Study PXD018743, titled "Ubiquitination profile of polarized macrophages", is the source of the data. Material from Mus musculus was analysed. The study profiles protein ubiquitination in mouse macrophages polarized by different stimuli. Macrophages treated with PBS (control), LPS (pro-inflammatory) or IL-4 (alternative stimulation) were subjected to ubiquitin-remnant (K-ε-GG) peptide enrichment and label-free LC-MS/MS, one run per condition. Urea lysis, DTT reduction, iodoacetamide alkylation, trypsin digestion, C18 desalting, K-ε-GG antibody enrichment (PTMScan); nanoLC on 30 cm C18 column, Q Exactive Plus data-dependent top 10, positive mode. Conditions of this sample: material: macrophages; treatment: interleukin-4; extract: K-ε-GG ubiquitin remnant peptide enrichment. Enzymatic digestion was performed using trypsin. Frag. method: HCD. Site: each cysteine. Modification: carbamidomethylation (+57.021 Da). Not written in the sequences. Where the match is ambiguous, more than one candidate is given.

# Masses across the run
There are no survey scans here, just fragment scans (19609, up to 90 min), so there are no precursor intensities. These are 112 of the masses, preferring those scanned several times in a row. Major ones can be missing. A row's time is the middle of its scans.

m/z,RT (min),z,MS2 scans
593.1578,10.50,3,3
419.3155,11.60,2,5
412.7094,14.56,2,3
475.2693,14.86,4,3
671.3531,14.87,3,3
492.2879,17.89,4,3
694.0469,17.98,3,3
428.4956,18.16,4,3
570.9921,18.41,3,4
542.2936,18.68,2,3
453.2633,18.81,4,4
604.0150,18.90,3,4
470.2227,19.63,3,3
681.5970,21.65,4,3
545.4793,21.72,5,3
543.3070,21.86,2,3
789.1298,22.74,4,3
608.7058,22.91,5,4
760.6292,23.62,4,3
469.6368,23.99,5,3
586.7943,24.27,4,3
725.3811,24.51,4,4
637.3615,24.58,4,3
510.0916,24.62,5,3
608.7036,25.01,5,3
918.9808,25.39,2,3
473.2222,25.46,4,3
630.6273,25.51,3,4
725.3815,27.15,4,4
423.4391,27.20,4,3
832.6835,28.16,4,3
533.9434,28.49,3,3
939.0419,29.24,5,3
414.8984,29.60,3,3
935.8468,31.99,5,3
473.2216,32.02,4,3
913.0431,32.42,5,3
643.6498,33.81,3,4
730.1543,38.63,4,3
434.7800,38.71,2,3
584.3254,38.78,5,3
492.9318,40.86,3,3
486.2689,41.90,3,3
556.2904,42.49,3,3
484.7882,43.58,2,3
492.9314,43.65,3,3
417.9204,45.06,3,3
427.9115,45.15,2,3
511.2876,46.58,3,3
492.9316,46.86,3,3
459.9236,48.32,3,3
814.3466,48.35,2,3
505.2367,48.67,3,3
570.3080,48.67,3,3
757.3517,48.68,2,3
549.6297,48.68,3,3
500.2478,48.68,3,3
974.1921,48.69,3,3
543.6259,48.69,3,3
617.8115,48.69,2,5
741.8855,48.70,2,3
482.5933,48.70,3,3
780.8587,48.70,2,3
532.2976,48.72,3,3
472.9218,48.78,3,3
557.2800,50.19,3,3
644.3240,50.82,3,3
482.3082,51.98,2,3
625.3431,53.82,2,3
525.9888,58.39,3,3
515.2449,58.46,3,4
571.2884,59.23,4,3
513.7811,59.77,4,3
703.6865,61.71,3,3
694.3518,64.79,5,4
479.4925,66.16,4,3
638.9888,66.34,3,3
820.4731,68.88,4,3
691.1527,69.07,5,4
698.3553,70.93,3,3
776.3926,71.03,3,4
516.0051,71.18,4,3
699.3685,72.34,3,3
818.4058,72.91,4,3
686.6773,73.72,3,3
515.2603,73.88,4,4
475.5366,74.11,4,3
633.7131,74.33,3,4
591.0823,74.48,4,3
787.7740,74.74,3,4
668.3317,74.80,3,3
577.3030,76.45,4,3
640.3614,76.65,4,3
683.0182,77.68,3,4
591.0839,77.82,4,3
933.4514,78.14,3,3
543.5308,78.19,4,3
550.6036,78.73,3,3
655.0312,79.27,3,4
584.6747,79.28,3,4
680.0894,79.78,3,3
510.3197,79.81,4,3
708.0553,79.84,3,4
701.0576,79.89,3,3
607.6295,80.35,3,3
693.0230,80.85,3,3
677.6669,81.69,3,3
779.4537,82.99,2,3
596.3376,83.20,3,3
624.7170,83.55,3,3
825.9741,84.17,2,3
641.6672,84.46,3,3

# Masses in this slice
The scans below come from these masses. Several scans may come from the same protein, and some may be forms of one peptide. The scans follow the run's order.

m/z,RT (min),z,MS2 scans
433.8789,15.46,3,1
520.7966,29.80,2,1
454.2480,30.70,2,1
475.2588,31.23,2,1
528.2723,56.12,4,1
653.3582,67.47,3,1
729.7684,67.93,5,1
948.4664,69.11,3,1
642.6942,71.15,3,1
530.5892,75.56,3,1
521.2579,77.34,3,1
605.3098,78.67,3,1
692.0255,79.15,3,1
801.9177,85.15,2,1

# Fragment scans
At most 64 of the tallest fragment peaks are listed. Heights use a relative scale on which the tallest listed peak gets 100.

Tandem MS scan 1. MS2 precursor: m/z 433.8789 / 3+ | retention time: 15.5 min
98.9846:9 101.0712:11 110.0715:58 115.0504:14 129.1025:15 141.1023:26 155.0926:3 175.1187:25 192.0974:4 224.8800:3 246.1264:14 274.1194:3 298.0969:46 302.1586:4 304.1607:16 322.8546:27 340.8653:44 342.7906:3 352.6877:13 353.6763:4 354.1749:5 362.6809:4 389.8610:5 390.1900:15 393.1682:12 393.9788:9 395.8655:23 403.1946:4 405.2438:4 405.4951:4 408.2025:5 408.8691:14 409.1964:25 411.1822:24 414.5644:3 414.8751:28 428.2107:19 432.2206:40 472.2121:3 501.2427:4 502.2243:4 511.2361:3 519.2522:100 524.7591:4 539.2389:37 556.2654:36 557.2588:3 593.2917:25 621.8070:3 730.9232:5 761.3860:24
Interpreted peaks:
* 175.12 = y1
* 304.16 = y2
* 432.22 = y3
* 519.25 = y4
* 761.39 = y5
* 298.10 = b2
* 411.18 = b3
* 539.24 = b4
* 501.24 = y4-H2O
* 502.22 = y4-NH3
* 393.17 = b3-H2O
* 246.13 = int(CI-CO)
* 274.12 = int(CI)
* 101.07 = imm Q
* 110.07 = imm H
Top candidate: HCIQK[GG]SQER [confident]
Source protein: Argininosuccinate synthase (Ass1, P16460)

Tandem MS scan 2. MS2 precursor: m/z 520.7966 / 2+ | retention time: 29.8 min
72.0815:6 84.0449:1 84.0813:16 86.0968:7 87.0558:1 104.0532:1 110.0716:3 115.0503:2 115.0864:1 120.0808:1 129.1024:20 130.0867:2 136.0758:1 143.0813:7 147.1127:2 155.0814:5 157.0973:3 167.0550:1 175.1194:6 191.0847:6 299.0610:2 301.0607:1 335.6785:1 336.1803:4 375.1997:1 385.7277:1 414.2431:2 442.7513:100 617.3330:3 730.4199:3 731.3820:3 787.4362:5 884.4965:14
Interpreted peaks:
* 175.12 = y1
* 375.20 = y3
* 617.33 = y4
* 730.42 = y5
* 787.44 = y6
* 884.50 = y7
* 442.75 = y7++
* 157.10 = b2
* 129.10 = a2
* 155.08 = int(PG)
* 72.08 = imm V
* 84.04 = imm E-H2O
* 86.10 = imm L/I
Top candidate: GVPGLK[GG]AER [confident]
Source protein: S-adenosyl-L-methionine-dependent tRNA 4-demethylwyosine synthase TYW1 (Tyw1, Q8BJM7)

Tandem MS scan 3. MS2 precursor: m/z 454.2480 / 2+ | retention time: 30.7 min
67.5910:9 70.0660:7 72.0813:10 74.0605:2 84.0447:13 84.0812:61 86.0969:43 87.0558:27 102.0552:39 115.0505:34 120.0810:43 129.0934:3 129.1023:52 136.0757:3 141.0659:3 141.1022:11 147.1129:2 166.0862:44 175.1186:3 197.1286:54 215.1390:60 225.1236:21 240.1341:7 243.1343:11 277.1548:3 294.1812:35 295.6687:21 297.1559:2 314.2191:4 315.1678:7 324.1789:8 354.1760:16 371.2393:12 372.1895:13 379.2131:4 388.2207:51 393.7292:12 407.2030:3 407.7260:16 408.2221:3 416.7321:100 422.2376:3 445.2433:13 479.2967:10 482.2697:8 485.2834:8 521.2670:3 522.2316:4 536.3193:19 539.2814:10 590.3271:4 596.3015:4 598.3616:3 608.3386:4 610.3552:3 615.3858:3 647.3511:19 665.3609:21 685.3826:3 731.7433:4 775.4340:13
Interpreted peaks: none made
Top candidate: unknown

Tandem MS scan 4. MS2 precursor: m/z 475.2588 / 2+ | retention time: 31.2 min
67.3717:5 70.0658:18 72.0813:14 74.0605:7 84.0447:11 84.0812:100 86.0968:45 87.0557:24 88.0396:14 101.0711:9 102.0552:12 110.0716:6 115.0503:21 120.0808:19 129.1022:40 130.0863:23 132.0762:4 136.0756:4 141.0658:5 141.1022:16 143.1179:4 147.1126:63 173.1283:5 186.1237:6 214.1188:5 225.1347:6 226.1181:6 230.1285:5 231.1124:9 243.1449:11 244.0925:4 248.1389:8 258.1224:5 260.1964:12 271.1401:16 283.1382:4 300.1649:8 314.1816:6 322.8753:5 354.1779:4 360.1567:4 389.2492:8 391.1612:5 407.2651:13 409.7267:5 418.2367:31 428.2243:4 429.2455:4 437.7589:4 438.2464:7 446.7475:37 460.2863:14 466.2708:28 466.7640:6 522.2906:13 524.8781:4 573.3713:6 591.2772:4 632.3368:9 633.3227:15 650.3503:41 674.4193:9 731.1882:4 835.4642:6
Interpreted peaks:
* 147.11 = y1
* 260.20 = y2
* 407.27 = y3
* 522.29 = y4
* 650.35 = y5
* 446.75 = y6++
* 300.16 = b2
* 428.22 = b3
* 129.10 = y1-H2O
* 130.09 = y1-NH3
* 632.34 = y5-H2O
* 633.32 = y5-NH3
* 283.14 = b2-NH3
* 391.16 = int(QDF)
* 84.04 = imm Q-NH3
* 84.08 = imm K-NH3
* 86.10 = imm L/I
* 88.04 = imm D
* 101.07 = imm Q
* 120.08 = imm F
Top candidate: GK[GG]QDFLK [confident]
Source protein: E3 SUMO-protein ligase RanBP2 (Ranbp2, Q9ERU9)

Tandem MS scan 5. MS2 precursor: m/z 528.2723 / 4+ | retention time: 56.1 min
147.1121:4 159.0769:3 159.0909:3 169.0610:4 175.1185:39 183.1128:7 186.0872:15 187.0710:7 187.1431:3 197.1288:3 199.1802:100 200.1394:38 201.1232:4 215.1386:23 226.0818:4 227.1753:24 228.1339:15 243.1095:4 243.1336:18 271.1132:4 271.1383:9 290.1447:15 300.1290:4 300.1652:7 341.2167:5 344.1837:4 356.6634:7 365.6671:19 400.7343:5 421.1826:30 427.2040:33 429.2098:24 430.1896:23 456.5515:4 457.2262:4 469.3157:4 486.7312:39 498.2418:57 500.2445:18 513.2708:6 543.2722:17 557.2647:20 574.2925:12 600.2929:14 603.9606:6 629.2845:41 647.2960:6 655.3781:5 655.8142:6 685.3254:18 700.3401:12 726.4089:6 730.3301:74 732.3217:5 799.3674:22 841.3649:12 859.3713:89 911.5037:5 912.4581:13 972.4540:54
Interpreted peaks:
* 175.12 = y1
* 290.14 = y2
* 427.20 = y3
* 498.24 = y4
* 629.28 = y5
* 730.33 = y6
* 365.67 = y6++
* 859.37 = y7
* 430.19 = y7++
* 972.45 = y8
* 486.73 = y8++
* 543.27 = y9++
* 600.29 = y10++
* 227.18 = b2
* 469.32 = b3
* 655.38 = b5
* 726.41 = b6
* 911.50 = b8
* 513.27 = b9++
* 356.66 = y6-H2O++
* 841.36 = y7-H2O
* 421.18 = y7-H2O++
* 655.81 = y11-NH3++
* 199.18 = a2
* 159.08 = int(GE-CO)
* 169.06 = int(GE-H2O)
* 186.09 = int(GQ)
* 187.07 = int(GE)
* 200.14 = int(NL-CO)
* 215.14 = int(LE-CO)
* 228.13 = int(NL)
* 243.11 = int(QN)
* 243.13 = int(LE)
* 300.13 = int(GQN)
* 300.17 = int(K[GG]G)
* 341.22 = int(NLL)
* 344.18 = int(LET)
* 429.21 = int(K[GG]GE)
* 500.24 = int(K[GG]GEA)
Top candidate: LIK[GG]GEAGQNLLETMAHDR [confident]
Source protein: E3 SUMO-protein ligase RanBP2 (Ranbp2, Q9ERU9)

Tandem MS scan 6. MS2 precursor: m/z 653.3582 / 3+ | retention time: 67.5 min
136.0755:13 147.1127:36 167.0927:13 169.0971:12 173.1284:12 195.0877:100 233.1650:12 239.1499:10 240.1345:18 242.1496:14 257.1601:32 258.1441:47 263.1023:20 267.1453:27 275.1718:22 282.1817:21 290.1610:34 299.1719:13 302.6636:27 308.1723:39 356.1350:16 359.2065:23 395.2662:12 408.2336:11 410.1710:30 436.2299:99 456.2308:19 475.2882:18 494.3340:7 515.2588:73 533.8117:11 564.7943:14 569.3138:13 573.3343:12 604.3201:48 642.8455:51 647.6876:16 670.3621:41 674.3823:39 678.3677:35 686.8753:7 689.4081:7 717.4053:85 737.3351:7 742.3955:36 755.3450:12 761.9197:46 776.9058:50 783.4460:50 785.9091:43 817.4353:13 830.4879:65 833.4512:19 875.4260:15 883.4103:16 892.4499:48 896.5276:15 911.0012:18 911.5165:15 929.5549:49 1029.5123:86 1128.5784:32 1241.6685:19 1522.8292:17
Interpreted peaks:
* 147.11 = y1
* 275.17 = y2
* 475.29 = y4
* 674.38 = y6
* 892.45 = y7
* 1029.51 = y8
* 515.26 = y8++
* 1128.58 = y9
* 564.79 = y9++
* 1241.67 = y10
* 1522.83 = y13
* 761.92 = y13++
* 911.00 = y16++
* 195.09 = b2
* 308.17 = b3
* 436.23 = b4
* 267.15 = b5++
* 604.32 = b6
* 302.66 = b6++
* 717.41 = b7
* 359.21 = b7++
* 830.49 = b8
* 929.55 = b9
* 533.81 = b10++
* 642.85 = b11++
* 678.37 = b12++
* 742.40 = b13++
* 785.91 = b14++
* 257.16 = y2-H2O
* 258.14 = y2-NH3
* 875.43 = y7-NH3
* 817.44 = y14-NH3++
* 290.16 = b3-H2O
* 776.91 = b14-H2O++
* 833.45 = b15-H2O++
* 167.09 = a2
* 408.23 = a4
* 689.41 = a7
* 647.69 = precursor-NH3+++
* 169.10 = int(PA)
* 242.15 = int(LQ)
* 282.18 = int(PAL)
* 299.17 = int(GLQ)
* 356.14 = int(HW[Dioxidation])
* 395.27 = int(PALL)
* 494.33 = int(PALLV)
Top candidate: HGLQPALLVHW[Dioxidation]AQSLQK [fairly confident]
Source protein: E3 SUMO-protein ligase RanBP2 (Ranbp2, Q9ERU9)

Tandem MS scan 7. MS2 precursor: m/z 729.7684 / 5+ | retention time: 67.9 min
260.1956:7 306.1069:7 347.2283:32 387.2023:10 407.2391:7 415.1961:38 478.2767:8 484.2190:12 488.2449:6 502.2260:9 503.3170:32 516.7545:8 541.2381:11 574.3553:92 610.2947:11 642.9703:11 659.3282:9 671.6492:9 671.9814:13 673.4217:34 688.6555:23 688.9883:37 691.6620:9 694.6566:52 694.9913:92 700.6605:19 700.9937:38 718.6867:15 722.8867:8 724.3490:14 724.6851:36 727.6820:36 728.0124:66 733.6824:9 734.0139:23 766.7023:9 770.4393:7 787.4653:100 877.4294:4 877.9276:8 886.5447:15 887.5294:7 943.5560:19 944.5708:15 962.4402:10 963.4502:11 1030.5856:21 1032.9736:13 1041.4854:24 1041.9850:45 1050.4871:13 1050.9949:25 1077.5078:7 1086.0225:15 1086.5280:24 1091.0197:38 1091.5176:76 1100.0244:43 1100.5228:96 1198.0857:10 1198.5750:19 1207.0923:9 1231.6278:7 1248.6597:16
Interpreted peaks: none made
Top candidate: no confident match

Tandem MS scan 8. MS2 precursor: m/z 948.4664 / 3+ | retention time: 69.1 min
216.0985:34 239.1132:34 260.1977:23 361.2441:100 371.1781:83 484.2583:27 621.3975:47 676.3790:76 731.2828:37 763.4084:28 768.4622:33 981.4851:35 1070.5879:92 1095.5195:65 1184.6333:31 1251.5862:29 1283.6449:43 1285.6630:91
Interpreted peaks:
* 260.20 = y2
* 361.24 = y3
* 621.40 = y5
* 768.46 = y6
* 1070.59 = y9
* 1184.63 = y10
* 1285.66 = y11
* 239.11 = b2
* 676.38 = b7
* 763.41 = b8
* 981.49 = b10
* 1095.52 = b11
* 216.10 = int(NT)
Top candidate: HTGPGLLSM[Oxidation]ANYGQNTNSSQFFITLK selected as M+1 [fairly confident]
Source protein: E3 SUMO-protein ligase RanBP2 (Ranbp2, Q9ERU9)

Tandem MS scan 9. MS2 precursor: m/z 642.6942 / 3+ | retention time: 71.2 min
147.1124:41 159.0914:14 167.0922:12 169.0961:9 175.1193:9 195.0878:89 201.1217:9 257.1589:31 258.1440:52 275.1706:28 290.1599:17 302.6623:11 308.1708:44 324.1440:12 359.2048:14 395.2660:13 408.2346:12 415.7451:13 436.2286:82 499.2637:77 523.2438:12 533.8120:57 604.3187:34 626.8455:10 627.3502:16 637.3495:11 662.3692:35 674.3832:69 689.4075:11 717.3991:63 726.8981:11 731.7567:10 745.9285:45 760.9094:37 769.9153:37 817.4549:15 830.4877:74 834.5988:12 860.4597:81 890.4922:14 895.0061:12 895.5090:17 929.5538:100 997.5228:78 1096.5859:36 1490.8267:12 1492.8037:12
Compared with scan 6, this peptide measures about 31.99 Da lighter. The peaks in common include scan 6's b7, b7++, b8, b9, b10++, y1, y2 and y6. Shifted by that mass, divided by the ion's charge: scan 6's b11++ to 626.85, b12++ to 662.37, b14++ to 769.92, y7 to 860.46, y8 to 997.52.
Interpreted peaks:
* 147.11 = y1
* 275.17 = y2
* 674.38 = y6
* 860.46 = y7
* 997.52 = y8
* 499.26 = y8++
* 1096.59 = y9
* 1490.83 = y13
* 745.93 = y13++
* 895.01 = y16++
* 195.09 = b2
* 308.17 = b3
* 436.23 = b4
* 604.32 = b6
* 302.66 = b6++
* 717.40 = b7
* 359.20 = b7++
* 830.49 = b8
* 415.75 = b8++
* 929.55 = b9
* 533.81 = b10++
* 626.85 = b11++
* 662.37 = b12++
* 769.92 = b14++
* 890.49 = b16++
* 257.16 = y2-H2O
* 258.14 = y2-NH3
* 290.16 = b3-H2O
* 760.91 = b14-H2O++
* 817.45 = b15-H2O++
* 167.09 = a2
* 408.23 = a4
* 689.41 = a7
* 169.10 = int(PA)
* 201.12 = int(SL)
* 324.14 = int(HW)
* 395.27 = int(PALL)
* 159.09 = imm W
* 627.35 = b11++ 13C
* 895.51 = y16++ 13C
Top candidate: HGLQPALLVHWAQSLQK [confident]
Source protein: E3 SUMO-protein ligase RanBP2 (Ranbp2, Q9ERU9)

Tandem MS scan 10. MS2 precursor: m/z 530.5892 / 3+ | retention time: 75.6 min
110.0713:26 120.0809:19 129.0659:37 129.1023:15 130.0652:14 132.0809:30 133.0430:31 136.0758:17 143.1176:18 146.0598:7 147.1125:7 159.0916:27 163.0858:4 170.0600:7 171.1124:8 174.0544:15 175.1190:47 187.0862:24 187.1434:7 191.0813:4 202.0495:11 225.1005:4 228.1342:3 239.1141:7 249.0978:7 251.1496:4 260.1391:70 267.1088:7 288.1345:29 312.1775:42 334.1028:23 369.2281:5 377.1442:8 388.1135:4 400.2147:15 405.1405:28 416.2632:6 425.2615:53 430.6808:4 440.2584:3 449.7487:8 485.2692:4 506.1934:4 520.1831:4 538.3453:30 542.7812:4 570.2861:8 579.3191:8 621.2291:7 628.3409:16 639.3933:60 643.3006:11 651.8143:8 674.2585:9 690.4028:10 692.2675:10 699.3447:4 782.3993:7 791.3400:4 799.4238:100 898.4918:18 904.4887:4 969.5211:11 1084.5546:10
Interpreted peaks:
* 175.12 = y1
* 312.18 = y2
* 425.26 = y3
* 538.35 = y4
* 639.39 = y5
* 799.42 = y6
* 400.21 = y6++
* 898.49 = y7
* 449.75 = y7++
* 969.52 = y8
* 485.27 = y8++
* 1084.55 = y9
* 542.78 = y9++
* 651.81 = y10++
* 288.13 = b2
* 621.23 = b4
* 692.27 = b5
* 791.34 = b6
* 782.40 = y6-NH3
* 643.30 = y10-NH3++
* 674.26 = b5-H2O
* 260.14 = a2
* 143.12 = int(AV-CO)
* 171.11 = int(AV)
* 251.15 = int(IH)
* 334.10 = int(W[Dioxidation]D)
* 405.14 = int(W[Dioxidation]DA)
* 520.18 = int(WW[Dioxidation]D)
* 110.07 = imm H
* 133.04 = imm C(cam)
* 159.09 = imm W
Top candidate: TWW[Dioxidation]DAVCTLIHR [fairly confident]
Source protein: E3 SUMO-protein ligase RanBP2 (Ranbp2, Q9ERU9)

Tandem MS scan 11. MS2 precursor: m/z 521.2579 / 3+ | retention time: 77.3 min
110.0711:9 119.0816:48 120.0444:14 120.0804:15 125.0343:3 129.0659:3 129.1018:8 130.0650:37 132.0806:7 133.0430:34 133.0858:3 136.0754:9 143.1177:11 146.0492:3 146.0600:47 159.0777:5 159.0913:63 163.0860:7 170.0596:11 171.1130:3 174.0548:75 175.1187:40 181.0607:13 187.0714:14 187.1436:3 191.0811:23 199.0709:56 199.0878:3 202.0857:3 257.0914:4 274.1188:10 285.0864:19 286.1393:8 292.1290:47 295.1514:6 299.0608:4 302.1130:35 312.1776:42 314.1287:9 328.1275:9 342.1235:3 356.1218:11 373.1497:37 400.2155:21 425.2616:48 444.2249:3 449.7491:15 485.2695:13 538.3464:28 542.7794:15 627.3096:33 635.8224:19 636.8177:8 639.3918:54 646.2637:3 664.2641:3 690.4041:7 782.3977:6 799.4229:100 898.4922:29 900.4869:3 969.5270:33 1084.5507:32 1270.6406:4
Relative to scan 10, the neutral mass is about 27.99 Da lighter. Shared peaks include that scan's y6, y6++, y7, y7++, y8, y8++, y9 and y9++. Moved by the same mass: scan 10's b5 to 664.26.
Interpreted peaks:
* 175.12 = y1
* 312.18 = y2
* 425.26 = y3
* 538.35 = y4
* 639.39 = y5
* 799.42 = y6
* 400.22 = y6++
* 898.49 = y7
* 449.75 = y7++
* 969.53 = y8
* 485.27 = y8++
* 1084.55 = y9
* 542.78 = y9++
* 1270.64 = y10
* 635.82 = y10++
* 292.13 = b2
* 664.26 = b5
* 295.15 = y2-NH3
* 782.40 = y6-NH3
* 627.31 = y10-NH3++
* 274.12 = b2-H2O
* 646.26 = b5-H2O
* 143.12 = int(AV-CO)
* 159.08 = int(DA-CO)
* 171.11 = int(AV)
* 187.07 = int(DA)
* 286.14 = int(DAV)
* 302.11 = int(WD)
* 373.15 = int(WDA)
* 110.07 = imm H
* 133.04 = imm C(cam)
* 159.09 = imm W
Top candidate: TW[Trp->Kynurenin]WDAVCTLIHR [fairly confident]
Source protein: E3 SUMO-protein ligase RanBP2 (Ranbp2, Q9ERU9)

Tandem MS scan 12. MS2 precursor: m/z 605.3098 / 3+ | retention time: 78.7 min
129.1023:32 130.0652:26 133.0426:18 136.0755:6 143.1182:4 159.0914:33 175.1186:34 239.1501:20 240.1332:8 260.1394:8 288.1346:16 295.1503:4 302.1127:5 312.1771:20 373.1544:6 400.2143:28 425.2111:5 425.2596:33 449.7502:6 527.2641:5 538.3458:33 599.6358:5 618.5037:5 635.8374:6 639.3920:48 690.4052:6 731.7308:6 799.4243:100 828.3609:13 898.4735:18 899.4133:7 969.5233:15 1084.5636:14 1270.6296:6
Against scan 10, the neutral mass is about 224.16 Da heavier. Shared peaks include scan 10's y3, y4, y5, y6, y6++, y7++, y8 and y9.
Interpreted peaks:
* 175.12 = y1
* 312.18 = y2
* 425.26 = y3
* 538.35 = y4
* 639.39 = y5
* 799.42 = y6
* 400.21 = y6++
* 449.75 = y7++
* 969.52 = y8
* 1084.56 = y9
* 1270.63 = y10
* 295.15 = y2-NH3
* 239.15 = b2-H2O
* 240.13 = b2-NH3
* 527.26 = b4-NH3
* 828.36 = b6-NH3
* 899.41 = b7-NH3
* 599.64 = precursor-NH3+++
* 260.14 = int(TW-CO)
* 288.13 = int(TW)
* 302.11 = int(WD)
* 133.04 = imm C(cam)
* 159.09 = imm W
Top candidate: QKTWWDAVCTLIHR [confident]
Source protein: E3 SUMO-protein ligase RanBP2 (Ranbp2, Q9ERU9)

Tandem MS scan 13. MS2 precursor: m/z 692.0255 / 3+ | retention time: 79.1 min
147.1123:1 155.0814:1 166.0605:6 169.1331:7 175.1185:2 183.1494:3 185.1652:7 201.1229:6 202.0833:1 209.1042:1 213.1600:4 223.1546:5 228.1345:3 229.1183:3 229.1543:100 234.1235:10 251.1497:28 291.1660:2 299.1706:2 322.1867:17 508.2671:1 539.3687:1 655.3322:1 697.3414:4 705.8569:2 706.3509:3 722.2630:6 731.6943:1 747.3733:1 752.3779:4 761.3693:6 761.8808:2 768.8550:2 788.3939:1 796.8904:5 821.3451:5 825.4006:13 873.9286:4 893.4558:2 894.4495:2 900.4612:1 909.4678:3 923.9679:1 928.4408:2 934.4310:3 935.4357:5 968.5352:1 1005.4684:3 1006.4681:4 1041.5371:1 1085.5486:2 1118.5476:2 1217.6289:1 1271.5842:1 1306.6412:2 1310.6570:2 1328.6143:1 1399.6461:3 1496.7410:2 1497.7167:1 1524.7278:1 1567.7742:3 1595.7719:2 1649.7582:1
Interpreted peaks:
* 229.15 = y2
* 251.15 = b2
* 322.19 = b3
* 508.27 = b4
* 655.33 = b5
* 928.44 = b7
* 1041.54 = b8
* 1306.64 = b10
* 697.34 = b11++
* 761.37 = b12++
* 796.89 = b13++
* 825.40 = b14++
* 873.93 = b15++
* 223.15 = a2
* 155.08 = int(GP)
* 209.10 = int(HA)
Top candidate: LHAWFSWLHQSQAGPVPL [confident]
Source protein: Mannosyl-oligosaccharide glucosidase (Mogs, Q80UM7)

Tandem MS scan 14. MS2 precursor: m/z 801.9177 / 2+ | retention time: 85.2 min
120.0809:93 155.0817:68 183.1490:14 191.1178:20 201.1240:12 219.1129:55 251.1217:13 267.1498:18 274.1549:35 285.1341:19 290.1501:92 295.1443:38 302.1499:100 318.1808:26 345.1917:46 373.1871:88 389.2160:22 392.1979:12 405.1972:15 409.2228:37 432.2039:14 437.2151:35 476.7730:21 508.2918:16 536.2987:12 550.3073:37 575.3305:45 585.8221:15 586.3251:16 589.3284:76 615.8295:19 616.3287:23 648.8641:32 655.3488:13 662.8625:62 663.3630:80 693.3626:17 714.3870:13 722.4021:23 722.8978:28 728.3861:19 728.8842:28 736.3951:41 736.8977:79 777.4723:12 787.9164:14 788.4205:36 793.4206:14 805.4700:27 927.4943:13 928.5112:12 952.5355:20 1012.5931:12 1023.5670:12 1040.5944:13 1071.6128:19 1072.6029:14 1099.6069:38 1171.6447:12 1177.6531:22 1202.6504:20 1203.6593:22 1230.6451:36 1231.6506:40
Interpreted peaks: none made
Top candidate: no confident match

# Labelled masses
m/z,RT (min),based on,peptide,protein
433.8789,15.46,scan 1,HCIQK[GG]SQER,Ass1
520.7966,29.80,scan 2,GVPGLK[GG]AER,Tyw1
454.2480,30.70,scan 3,unknown,-
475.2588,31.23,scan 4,GK[GG]QDFLK,Ranbp2
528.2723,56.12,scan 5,LIK[GG]GEAGQNLLETMAHDR,Ranbp2
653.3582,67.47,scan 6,HGLQPALLVHW[Dioxidation]AQSLQK,Ranbp2
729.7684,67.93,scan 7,unknown,-
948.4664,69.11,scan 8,HTGPGLLSM[Oxidation]ANYGQNTNSSQFFITLK selected as M+1,Ranbp2
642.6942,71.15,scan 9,HGLQPALLVHWAQSLQK,Ranbp2
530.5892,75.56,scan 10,TWW[Dioxidation]DAVCTLIHR,Ranbp2
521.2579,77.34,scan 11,TW[Trp->Kynurenin]WDAVCTLIHR,Ranbp2
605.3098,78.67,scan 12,QKTWWDAVCTLIHR,Ranbp2
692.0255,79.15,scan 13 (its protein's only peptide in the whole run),LHAWFSWLHQSQAGPVPL,Mogs (rests on one peptide)
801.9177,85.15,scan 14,unknown,-

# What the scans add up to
- Scans 4, 5, 6, 8, 9, 10, 11 and 12: 6 peptides of E3 SUMO-protein ligase RanBP2 (Ranbp2, Q9ERU9). These scans cover residues 333-350, 364-370, 528-541, 568-584 and 2981-3006 of its 3053 residues.